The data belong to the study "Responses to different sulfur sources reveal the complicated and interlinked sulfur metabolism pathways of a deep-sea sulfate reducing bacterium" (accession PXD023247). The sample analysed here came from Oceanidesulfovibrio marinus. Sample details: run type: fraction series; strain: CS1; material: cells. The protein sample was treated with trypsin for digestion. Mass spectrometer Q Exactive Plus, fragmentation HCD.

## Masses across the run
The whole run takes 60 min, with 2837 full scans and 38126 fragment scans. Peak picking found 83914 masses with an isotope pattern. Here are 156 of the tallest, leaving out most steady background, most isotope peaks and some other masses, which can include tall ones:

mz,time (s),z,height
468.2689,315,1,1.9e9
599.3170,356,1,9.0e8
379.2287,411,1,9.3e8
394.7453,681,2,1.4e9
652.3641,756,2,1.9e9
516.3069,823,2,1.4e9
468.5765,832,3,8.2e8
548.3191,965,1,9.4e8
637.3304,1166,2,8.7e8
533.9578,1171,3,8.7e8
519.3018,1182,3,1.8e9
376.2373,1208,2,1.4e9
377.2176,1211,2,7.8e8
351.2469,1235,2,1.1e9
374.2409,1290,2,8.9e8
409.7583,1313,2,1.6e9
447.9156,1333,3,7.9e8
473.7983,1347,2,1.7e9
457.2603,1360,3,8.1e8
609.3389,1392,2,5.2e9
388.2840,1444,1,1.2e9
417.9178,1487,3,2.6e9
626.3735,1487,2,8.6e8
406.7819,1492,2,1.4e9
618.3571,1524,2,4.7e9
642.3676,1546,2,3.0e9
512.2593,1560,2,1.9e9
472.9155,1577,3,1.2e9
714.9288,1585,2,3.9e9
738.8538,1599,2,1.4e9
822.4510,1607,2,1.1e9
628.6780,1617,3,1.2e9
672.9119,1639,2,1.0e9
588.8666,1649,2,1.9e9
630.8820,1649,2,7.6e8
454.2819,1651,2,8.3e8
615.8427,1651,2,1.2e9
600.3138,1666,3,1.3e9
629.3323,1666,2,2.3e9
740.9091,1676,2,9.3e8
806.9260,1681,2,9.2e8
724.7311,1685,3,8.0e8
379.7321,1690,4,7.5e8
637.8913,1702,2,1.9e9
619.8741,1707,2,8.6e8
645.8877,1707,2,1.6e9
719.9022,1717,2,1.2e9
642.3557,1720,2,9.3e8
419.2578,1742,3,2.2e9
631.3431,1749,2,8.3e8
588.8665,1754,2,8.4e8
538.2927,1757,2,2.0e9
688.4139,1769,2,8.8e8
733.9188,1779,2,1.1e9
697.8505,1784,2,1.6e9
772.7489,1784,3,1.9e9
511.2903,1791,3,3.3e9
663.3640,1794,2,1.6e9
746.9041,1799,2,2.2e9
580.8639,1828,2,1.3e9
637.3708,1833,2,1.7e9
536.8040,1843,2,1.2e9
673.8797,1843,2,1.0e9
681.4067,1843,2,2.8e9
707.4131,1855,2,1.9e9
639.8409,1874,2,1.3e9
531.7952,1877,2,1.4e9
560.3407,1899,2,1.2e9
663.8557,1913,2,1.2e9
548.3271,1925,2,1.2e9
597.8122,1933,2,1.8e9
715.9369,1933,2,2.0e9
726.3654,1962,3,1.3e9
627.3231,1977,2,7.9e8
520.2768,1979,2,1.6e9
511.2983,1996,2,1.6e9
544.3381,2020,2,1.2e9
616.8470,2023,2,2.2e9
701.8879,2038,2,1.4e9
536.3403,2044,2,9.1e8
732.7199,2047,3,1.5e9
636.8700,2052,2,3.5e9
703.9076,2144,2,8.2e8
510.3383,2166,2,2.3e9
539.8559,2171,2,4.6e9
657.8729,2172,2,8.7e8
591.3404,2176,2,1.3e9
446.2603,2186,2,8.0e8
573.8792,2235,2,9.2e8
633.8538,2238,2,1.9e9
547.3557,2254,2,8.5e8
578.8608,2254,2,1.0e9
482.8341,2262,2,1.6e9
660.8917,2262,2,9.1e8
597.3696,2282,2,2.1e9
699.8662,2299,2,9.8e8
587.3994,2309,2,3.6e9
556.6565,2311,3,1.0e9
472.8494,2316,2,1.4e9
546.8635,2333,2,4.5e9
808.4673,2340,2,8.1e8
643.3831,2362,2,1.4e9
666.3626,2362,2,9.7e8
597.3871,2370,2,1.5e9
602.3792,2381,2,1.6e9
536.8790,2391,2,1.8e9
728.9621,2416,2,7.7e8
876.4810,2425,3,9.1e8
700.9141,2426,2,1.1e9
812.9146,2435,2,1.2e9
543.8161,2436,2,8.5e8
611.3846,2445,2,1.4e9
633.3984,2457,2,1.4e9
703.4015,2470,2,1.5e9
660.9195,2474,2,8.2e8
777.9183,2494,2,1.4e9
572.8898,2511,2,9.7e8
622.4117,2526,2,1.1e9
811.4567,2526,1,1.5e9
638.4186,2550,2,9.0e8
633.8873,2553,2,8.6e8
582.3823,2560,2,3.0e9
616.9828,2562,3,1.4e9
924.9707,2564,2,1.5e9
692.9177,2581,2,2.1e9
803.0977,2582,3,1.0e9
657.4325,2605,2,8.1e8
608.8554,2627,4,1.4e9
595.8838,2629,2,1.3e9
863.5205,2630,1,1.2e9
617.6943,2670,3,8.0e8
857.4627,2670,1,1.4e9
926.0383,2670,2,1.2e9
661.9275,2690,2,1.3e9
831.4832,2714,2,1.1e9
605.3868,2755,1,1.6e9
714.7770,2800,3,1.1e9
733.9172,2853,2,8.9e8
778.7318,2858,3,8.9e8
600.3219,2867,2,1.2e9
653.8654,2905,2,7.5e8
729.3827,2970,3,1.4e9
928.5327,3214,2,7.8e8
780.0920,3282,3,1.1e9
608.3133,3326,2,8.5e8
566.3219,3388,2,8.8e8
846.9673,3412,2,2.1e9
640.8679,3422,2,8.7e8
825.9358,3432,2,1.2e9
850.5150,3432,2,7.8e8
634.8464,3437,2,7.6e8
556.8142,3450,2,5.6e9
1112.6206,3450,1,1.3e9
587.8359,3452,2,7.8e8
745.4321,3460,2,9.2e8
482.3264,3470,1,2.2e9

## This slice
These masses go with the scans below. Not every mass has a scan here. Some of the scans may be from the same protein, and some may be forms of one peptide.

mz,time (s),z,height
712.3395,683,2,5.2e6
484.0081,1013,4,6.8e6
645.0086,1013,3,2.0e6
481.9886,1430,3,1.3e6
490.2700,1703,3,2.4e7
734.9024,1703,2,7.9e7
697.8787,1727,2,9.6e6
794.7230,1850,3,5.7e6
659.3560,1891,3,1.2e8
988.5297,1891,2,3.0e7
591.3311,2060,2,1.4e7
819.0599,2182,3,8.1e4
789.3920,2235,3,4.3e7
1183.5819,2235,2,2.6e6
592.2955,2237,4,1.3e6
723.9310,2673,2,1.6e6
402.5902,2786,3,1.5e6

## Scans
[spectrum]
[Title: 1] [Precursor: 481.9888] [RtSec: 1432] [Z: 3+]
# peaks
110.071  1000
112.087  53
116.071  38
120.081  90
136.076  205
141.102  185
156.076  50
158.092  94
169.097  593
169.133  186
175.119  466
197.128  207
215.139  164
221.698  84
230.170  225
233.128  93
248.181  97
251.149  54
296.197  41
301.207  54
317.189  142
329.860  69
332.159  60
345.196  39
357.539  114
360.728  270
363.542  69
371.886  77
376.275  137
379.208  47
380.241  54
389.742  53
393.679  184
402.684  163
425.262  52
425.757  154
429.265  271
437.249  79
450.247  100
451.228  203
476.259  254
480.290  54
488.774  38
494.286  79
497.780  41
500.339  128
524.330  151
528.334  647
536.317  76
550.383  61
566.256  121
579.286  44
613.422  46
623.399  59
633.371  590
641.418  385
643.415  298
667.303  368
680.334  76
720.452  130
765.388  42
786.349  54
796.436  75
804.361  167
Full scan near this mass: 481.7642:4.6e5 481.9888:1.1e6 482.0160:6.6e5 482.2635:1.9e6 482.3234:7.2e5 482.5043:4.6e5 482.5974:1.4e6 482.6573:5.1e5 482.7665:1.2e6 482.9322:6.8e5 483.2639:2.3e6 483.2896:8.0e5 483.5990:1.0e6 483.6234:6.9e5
Annotated peaks: none
Peptide call: no reliable match

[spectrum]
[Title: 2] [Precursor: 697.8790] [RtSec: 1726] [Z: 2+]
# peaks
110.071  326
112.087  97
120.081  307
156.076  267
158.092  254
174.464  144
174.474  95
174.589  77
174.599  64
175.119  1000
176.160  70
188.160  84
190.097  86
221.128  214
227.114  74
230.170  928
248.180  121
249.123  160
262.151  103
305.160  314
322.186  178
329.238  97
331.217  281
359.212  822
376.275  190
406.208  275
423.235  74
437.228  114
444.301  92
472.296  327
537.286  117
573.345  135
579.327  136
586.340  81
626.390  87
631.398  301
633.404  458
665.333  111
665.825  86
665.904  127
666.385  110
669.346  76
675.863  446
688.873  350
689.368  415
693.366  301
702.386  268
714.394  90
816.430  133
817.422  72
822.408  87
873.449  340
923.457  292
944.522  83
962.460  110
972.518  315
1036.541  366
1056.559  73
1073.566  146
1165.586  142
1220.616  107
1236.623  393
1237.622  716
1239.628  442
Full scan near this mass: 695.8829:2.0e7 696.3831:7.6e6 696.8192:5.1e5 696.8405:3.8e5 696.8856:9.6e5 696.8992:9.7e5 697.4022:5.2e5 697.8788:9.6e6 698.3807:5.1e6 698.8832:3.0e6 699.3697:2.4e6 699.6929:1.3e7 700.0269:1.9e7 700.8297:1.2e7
Annotated peaks: imm R-NH3 112.087, imm F 120.081, y1-NH3 158.092, y1 175.119, internal TF-CO 221.128, whole tag 230.170, internal TF 249.123, y2-NH3 305.160, y2 322.186, a1 331.217, b1 359.212, y3-NH3 406.208, y3 423.235, a2 444.301, b2 472.296, b3 573.345, y5 579.327, p-H2O^2 688.873, p-NH3^2 689.368, y6 693.366, b4 702.386, b5 816.430, y7 822.408, b6 873.449, y8 923.457, a7 944.522, b7 972.518, y9 1036.541, b8 1073.566
Peptide call: (tmt)-EITENGVTFR, probability 99%

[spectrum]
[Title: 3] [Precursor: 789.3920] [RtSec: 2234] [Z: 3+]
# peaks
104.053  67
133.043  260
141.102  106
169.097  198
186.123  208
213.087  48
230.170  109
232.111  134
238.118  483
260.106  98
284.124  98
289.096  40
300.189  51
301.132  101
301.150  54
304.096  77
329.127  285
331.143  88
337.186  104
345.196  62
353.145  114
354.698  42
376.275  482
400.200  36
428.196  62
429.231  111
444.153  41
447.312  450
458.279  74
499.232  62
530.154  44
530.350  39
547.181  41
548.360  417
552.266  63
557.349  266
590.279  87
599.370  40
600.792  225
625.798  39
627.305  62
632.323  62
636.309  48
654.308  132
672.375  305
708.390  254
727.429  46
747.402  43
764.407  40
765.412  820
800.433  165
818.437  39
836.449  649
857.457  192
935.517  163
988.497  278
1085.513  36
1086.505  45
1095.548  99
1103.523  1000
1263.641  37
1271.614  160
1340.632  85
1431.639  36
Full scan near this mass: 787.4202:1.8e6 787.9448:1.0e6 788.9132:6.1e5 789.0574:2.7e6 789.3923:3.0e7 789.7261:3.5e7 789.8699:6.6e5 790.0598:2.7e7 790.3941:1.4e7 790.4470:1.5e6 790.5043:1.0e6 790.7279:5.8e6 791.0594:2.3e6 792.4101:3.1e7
Annotated peaks: imm M 104.053, imm C(cam) 133.043, internal PA-CO 141.102, internal PA 169.097, internal DP 213.087, whole tag 230.170, internal C(cam)V-CO 232.111, internal C(cam)V 260.106, internal DPA 284.124, internal AGC(cam) 289.096, internal GMD 304.096, internal PAC(cam) 329.127, internal AC(cam)V 331.143, b1 345.196, y4^2 354.698, y1 376.275, internal PAC(cam)V 428.196, internal DPAC(cam) 444.153, y2 447.312, b2 458.279, internal PAC(cam)VA 499.232, y3-H2O 530.350, y3 548.360, b3 557.349, y10^2 632.323, b4 672.375, y4 708.390, y5-H2O 747.402, y5 765.412, b5 800.433, y6-H2O 818.437, y6 836.449, b6 857.457, y7 935.517, b7 988.497, b8-H2O 1085.513, b8-NH3 1086.505, y8 1095.548, b8 1103.523, y10 1263.641, b10 1271.614, b11 1431.639
Peptide call: (tmt)-DLVDQGMDPAC(cam)VAGC(cam)TAK(tmt), probability 99%

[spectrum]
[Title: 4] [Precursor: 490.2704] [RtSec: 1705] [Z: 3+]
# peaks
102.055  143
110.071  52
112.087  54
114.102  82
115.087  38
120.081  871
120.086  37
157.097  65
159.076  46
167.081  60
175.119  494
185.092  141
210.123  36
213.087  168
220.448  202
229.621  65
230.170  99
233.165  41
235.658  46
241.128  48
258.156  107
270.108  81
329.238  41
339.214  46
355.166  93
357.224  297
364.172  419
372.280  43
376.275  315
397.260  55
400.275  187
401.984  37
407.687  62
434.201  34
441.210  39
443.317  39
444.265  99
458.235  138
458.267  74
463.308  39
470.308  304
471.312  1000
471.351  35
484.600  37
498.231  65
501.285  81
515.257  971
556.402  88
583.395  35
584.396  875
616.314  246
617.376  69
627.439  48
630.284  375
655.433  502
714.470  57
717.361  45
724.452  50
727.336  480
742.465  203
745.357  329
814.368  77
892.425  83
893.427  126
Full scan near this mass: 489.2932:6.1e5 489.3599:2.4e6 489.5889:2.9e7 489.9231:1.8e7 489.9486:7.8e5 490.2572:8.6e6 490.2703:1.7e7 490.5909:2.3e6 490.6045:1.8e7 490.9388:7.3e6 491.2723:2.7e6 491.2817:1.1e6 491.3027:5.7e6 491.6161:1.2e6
Annotated peaks: imm E 102.055, imm R-NH3 112.087, internal SP-CO 157.097, internal AS 159.076, internal SP-H2O 167.081, y1 175.119, internal SP 185.092, internal PD 213.087, y4^2 229.621, whole tag 230.170, internal PDG 270.108, y7-H2O^2 355.166, y7^2 364.172, a2 372.280, b2 400.275, y8^2 407.687, y9-H2O^2 434.201, y4-NH3 441.210, a3 443.317, y4 458.235, b3 471.312, y5-NH3 498.231, y5 515.257, a4 556.402, b4 584.396, a5 627.439, y6 630.284, b5 655.433, a6 714.470, b6-H2O 724.452, y7 727.336, b6 742.465, y8 814.368
Peptide call: (tmt)-GLALASPDGPGER, probability 99%

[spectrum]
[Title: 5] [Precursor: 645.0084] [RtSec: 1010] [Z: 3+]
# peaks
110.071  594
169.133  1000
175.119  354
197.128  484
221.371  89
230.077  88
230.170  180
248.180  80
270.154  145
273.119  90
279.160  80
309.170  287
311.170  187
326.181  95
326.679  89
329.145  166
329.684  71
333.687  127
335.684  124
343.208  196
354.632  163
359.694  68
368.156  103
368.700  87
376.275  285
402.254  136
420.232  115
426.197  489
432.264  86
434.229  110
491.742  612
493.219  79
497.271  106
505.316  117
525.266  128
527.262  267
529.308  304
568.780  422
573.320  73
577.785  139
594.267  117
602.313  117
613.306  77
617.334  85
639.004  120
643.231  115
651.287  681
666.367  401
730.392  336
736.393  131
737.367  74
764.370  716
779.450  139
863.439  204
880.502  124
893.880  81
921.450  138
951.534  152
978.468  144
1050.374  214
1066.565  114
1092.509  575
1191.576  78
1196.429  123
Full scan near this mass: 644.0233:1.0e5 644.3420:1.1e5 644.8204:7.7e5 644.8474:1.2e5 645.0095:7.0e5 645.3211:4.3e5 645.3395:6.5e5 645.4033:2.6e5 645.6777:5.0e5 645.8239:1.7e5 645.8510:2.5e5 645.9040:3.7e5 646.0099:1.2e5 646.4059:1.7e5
Annotated peaks: imm H 110.071, y1 175.119, whole tag 230.170, y3-NH3 326.181, y6^2 333.687, y3 343.208, b6^2 434.229, b7^2 491.742, y10-NH3^2 525.266, b8^2 527.262, y5 529.308, b9-H2O^2 568.780, b9^2 577.785, y11^2 602.313, p-H2O^3 639.004, y6 666.367, b5 730.392, b12-H2O^2 737.367, y7 779.450, y8 880.502, y9 951.534, y10 1066.565
Peptide call: (tmt)-TGLNDHDATLHSVPAR, probability 99%

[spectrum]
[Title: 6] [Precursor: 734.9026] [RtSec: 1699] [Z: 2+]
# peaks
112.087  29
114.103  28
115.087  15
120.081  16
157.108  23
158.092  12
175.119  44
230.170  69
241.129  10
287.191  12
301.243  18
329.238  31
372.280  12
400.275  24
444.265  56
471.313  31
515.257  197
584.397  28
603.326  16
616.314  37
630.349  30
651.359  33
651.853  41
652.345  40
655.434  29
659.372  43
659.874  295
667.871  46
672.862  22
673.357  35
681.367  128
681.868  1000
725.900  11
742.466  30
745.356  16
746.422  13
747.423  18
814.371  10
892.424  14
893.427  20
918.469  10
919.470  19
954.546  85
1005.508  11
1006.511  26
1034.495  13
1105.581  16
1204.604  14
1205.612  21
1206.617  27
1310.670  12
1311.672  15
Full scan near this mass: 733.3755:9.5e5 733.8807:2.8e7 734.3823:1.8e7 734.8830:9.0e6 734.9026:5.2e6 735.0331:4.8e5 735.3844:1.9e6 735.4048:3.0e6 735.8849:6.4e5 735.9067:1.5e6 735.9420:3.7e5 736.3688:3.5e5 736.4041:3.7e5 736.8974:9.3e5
The same neutral mass as scan 4, at another charge and at about the same time. Recurring here: that scan's b2, b3, b4, b5, b6, y1, y5 and y8.
Annotated peaks: imm R-NH3 112.087, y1-H2O 157.108, y1-NH3 158.092, y1 175.119, whole tag 230.170, b1 287.191, a2 372.280, b2 400.275, b3 471.313, y5 515.257, b4 584.397, b5 655.434, p-H2O^2 725.900, b6 742.466, y8 814.371, b8 954.546
Peptide call: (tmt)-GLALASPDGPGER, probability 99%

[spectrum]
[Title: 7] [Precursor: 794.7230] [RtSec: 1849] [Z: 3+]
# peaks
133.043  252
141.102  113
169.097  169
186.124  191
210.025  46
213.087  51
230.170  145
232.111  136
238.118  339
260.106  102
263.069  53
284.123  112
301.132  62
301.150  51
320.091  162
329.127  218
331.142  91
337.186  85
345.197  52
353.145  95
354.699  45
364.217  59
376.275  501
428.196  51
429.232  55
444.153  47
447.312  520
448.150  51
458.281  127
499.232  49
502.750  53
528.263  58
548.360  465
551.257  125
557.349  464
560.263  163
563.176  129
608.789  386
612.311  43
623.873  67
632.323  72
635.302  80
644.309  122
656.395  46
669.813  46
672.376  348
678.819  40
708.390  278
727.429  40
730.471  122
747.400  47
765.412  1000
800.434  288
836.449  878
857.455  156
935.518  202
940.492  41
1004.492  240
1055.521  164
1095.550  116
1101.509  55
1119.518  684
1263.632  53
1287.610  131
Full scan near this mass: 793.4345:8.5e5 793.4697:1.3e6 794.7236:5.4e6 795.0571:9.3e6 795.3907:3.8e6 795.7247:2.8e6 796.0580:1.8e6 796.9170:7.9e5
Compared with scan 3, this peptide measures about 15.99 Da heavier. Shared peaks include that scan's y4, y4^2, y5, y6, y7, y8, y10 and y10^2. Shifted by that mass: scan 3's b7 to 1004.492, b8 to 1119.518, b10 to 1287.610.
Annotated peaks: imm C(cam) 133.043, internal PA-CO 141.102, internal PA 169.097, internal DP 213.087, whole tag 230.170, internal C(cam)V-CO 232.111, internal C(cam)V 260.106, internal M(ox)D 263.069, internal DPA 284.123, internal GM(ox)D 320.091, internal PAC(cam) 329.127, internal AC(cam)V 331.142, b1 345.197, y4^2 354.699, y1 376.275, internal PAC(cam)V 428.196, internal DPAC(cam) 444.153, y2 447.312, internal DQGM(ox) 448.150, b2 458.281, internal PAC(cam)VA 499.232, y3 548.360, b3 557.349, y10^2 632.323, b4 672.376, y4 708.390, y5-H2O 747.400, y5 765.412, b5 800.434, y6 836.449, b6 857.455, y7 935.518, b7-CH4SO 940.492, b7 1004.492, b8-CH4SO 1055.521, y8 1095.550, b8-H2O 1101.509, b8 1119.518, y10 1263.632, b10 1287.610
Peptide call: (tmt)-DLVDQGM(ox)DPAC(cam)VAGC(cam)TAK(tmt), probability 99%

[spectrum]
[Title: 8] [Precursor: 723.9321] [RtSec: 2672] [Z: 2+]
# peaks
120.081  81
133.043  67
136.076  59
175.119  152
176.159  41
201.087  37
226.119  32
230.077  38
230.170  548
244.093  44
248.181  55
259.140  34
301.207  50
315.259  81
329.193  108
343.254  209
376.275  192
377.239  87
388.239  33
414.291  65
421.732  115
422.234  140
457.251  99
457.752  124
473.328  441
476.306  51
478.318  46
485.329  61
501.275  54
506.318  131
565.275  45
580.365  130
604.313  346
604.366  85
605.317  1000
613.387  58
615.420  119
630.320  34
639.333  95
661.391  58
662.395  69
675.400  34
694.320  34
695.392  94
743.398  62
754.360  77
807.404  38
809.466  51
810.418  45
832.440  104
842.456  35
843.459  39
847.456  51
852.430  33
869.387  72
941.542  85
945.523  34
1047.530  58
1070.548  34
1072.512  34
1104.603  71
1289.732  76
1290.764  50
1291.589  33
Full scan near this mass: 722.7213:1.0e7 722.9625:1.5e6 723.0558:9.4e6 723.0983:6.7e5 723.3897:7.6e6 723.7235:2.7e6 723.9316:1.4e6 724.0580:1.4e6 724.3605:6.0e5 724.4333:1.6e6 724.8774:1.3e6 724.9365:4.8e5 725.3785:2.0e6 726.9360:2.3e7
Annotated peaks: imm Y 136.076, whole tag 230.170, a1 315.259, b1 343.254, y1 376.275, a2 478.318, b2 506.318, y5 941.542, y6 1104.603
Peptide call: (tmt)-IYVYM(ox)RK(tmt), probability 25%; else another sequence or form, probability 75%

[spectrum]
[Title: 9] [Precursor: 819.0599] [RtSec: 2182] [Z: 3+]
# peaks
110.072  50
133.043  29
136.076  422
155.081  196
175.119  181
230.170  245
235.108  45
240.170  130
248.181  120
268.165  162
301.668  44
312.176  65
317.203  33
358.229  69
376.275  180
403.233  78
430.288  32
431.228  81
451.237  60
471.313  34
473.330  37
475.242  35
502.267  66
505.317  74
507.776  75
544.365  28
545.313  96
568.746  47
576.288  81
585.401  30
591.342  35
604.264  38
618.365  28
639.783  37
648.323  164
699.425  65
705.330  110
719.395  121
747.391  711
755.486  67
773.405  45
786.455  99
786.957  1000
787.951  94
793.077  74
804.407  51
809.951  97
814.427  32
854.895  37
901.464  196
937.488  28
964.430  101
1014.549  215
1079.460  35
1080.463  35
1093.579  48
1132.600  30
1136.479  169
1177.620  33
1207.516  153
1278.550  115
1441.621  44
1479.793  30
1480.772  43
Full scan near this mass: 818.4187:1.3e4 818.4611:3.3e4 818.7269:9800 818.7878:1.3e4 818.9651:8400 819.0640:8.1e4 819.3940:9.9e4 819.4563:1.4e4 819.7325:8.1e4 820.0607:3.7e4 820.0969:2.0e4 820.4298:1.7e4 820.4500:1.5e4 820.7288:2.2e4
Annotated peaks: imm H 110.072, imm C(cam) 133.043, imm Y 136.076, internal PG 155.081, y1 175.119, whole tag 230.170, internal YA 235.108, internal PGL 268.165, y2 312.176, internal PGLY 431.228, y3 475.242, internal PGLYA 502.267, y9^2 568.746, y4 576.288, y10^2 604.264, y11^2 639.783, b4 648.323, y5 705.330, a5 719.395, b5 747.391, y6 804.407, y15^2 854.895, b7 901.464, y7 964.430, b8 1014.549, y8 1079.460, y8 isotope 1080.463, y9 1136.479, b9 1177.620, y10 1207.516, y11 1278.550, y12 1441.621
Peptide call: (tmt)-METGVPGLYAAGDC(cam)VETYHR, probability 99%

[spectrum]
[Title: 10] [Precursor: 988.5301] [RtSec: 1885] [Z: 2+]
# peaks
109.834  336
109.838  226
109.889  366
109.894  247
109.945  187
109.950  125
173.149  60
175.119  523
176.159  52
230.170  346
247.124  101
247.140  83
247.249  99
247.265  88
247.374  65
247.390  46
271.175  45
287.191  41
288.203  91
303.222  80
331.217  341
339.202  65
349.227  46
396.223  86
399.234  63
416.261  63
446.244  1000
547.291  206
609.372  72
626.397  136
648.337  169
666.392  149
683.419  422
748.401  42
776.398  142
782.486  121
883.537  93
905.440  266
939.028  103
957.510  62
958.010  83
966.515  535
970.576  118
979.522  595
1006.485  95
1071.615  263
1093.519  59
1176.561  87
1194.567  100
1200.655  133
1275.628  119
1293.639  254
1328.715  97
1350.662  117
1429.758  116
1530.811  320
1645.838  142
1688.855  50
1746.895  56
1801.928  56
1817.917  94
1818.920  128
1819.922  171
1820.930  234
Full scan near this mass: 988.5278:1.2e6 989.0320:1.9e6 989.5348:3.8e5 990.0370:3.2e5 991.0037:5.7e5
Annotated peaks: y1 175.119, whole tag 230.170, y2-NH3 271.175, y2 288.203, a1 303.222, b1 331.217, internal PLQ 339.202, internal GPLQ 396.223, y3-NH3 399.234, y3 416.261, b2 446.244, b3 547.291, y5-NH3 609.372, y5 626.397, b4 648.337, y6-NH3 666.392, y6 683.419, a5 748.401, b5 776.398, y7 782.486, y8 883.537, b6 905.440, p-H2O^2 979.522, b7 1006.485, y10 1071.615, b8 1093.519, b9-H2O 1176.561, b9 1194.567, y11 1200.655, b10-H2O 1275.628, b10 1293.639, y12 1328.715, b11 1350.662, y13 1429.758, y14 1530.811, y15 1645.838, b14 1688.855, b15 1801.928
Peptide call: (tmt)-TDTTQETSTVGPLQIR, probability 99%

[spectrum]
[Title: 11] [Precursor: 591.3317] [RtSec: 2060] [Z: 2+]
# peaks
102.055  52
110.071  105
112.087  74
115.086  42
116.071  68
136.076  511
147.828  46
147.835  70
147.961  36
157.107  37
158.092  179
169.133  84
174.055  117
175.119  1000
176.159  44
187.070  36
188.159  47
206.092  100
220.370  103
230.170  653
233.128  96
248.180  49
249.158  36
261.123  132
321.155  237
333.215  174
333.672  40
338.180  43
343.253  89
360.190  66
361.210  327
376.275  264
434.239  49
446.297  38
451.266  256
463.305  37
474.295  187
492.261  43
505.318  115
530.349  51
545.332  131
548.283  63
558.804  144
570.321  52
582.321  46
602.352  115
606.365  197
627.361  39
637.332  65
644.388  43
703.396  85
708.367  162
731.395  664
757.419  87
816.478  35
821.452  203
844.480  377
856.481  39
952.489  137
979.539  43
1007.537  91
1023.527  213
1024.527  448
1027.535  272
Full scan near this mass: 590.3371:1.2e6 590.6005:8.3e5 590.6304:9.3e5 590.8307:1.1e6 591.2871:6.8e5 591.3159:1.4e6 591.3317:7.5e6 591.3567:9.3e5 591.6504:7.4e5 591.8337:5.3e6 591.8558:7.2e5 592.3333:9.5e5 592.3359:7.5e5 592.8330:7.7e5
Annotated peaks: imm E 102.055, imm R-NH3 112.087, imm Y 136.076, y1-H2O 157.107, y1-NH3 158.092, y1 175.119, internal GE 187.070, whole tag 230.170, y2-NH3 321.155, a1 333.215, y2 338.180, b1 361.210, y3-NH3 434.239, a2 446.297, y3 451.266, b2 474.295, b3 545.332, p-H2O^2 582.321, b4 602.352, y5 637.332, a5 703.396, y6 708.367, b5 731.395, y7 821.452, b6 844.480, b7 1007.537
Peptide call: (tmt)-MLAGELYR, probability 99%

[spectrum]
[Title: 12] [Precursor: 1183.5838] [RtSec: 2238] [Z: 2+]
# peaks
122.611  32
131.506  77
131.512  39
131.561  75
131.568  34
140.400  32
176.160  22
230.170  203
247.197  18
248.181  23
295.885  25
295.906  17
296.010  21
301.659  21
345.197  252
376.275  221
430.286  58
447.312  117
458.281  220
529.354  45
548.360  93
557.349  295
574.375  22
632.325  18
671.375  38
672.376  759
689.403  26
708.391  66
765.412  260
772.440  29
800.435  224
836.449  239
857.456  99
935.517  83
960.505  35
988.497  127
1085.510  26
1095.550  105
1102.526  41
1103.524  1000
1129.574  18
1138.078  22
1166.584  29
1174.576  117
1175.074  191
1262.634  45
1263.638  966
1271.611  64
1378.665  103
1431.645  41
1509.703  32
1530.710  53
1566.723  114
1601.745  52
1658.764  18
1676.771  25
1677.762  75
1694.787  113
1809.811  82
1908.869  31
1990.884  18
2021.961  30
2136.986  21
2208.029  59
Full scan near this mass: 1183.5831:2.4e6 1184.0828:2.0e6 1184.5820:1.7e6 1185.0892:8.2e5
The same neutral mass as scan 3, at another charge and at about the same time. Shared peaks include that scan's y3, y4, y5, y6, y7, y8, y10 and y10^2.
Annotated peaks: whole tag 230.170, b1 345.197, y1 376.275, a2 430.286, y2 447.312, b2 458.281, a3 529.354, y3 548.360, b3 557.349, y10^2 632.325, b4 672.376, y4 708.391, y5 765.412, a5 772.440, b5 800.435, y6 836.449, b6 857.456, y7 935.517, a7 960.505, b7 988.497, b8-H2O 1085.510, y8 1095.550, b8 1103.524, y9 1166.584, p-H2O^2 1174.576, p-NH3^2 1175.074, y10 1263.638, b10 1271.611, y11 1378.665, b11 1431.645, y12 1509.703, b12 1530.710, y13 1566.723, b13 1601.745, b14 1658.764, y14-H2O 1676.771, y14-NH3 1677.762, y14 1694.787, y15 1809.811, y16 1908.869, b17 1990.884, y17 2021.961
Peptide call: (tmt)-DLVDQGMDPAC(cam)VAGC(cam)TAK(tmt), probability 99%

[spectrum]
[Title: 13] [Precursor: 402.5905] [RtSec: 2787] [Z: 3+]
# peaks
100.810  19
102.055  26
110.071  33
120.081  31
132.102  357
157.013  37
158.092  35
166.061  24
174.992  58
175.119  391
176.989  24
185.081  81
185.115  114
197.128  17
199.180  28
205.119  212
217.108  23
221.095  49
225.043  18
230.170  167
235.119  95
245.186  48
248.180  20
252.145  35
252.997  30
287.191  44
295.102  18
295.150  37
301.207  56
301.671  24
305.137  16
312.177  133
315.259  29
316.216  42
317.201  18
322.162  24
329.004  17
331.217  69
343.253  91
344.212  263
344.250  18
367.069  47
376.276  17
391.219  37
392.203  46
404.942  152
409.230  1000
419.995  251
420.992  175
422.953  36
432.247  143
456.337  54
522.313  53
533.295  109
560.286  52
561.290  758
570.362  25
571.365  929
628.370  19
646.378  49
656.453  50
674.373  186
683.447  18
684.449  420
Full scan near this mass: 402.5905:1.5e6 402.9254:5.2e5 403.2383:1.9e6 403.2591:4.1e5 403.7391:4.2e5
Annotated peaks: imm H 110.071, y1-NH3 158.092, y1 175.119, y3^2 205.119, whole tag 230.170, internal PH 235.119, y2-NH3 295.150, y2 312.177, a1 315.259, b1 343.253, y3-H2O 391.219, y3-NH3 392.203, y3 409.230, b2 456.337, y4 522.313, b3 571.365, a4 656.453, b4 684.449
Peptide call: (tmt)-ILDLLPHR, probability 99%

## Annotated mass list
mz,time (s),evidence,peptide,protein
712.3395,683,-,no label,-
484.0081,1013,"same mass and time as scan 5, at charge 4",(tmt)-TGLNDHDATLHSVPAR,CoA-disulfide reductase (A0ABX6NE03)
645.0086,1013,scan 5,(tmt)-TGLNDHDATLHSVPAR,CoA-disulfide reductase (A0ABX6NE03)
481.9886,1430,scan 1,no label,-
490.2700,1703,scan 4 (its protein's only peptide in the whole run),(tmt)-GLALASPDGPGER,Aminotransferase class V-fold PLP-dependent enzyme (A0A6P1ZHF9) (rests on one peptide)
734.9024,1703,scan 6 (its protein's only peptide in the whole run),(tmt)-GLALASPDGPGER,Aminotransferase class V-fold PLP-dependent enzyme (A0A6P1ZHF9) (rests on one peptide)
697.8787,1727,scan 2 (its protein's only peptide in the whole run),(tmt)-EITENGVTFR,tgt (rests on one peptide)
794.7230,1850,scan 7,(tmt)-DLVDQGM(ox)DPAC(cam)VAGC(cam)TAK(tmt),4Fe-4S dicluster domain-containing protein (A0ABX6NG44)
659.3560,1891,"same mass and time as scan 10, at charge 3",(tmt)-TDTTQETSTVGPLQIR,fabZ
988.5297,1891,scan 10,(tmt)-TDTTQETSTVGPLQIR,fabZ
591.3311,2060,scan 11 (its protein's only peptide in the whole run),(tmt)-MLAGELYR,Sugar O-acetyltransferase (A0ABX6NCE3) (rests on one peptide)
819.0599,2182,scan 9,(tmt)-METGVPGLYAAGDC(cam)VETYHR,CoA-disulfide reductase (A0ABX6NE03)
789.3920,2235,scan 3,(tmt)-DLVDQGMDPAC(cam)VAGC(cam)TAK(tmt),4Fe-4S dicluster domain-containing protein (A0ABX6NG44)
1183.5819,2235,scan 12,(tmt)-DLVDQGMDPAC(cam)VAGC(cam)TAK(tmt),4Fe-4S dicluster domain-containing protein (A0ABX6NG44)
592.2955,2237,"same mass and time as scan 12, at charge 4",(tmt)-DLVDQGMDPAC(cam)VAGC(cam)TAK(tmt),4Fe-4S dicluster domain-containing protein (A0ABX6NG44)
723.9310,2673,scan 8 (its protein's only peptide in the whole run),(tmt)-IYVYM(ox)RK(tmt) (only a guess),"YrhK domain-containing protein (A0A6P1ZBU0), if the peptide is right (rests on one peptide)"
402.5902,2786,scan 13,(tmt)-ILDLLPHR,fabZ

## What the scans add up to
- Scans 5 and 9: 2 peptides of CoA-disulfide reductase (E8L03_02275, A0ABX6NE03). These scans cover residues 268-287 and 338-353 of its 448 residues.
- Scans 10 and 13: 2 peptides of 3-hydroxyacyl-[acyl-carrier-protein] dehydratase FabZ (fabZ, A0A6P1ZAL8). These scans cover residues 2-17 and 19-26 of its 158 residues.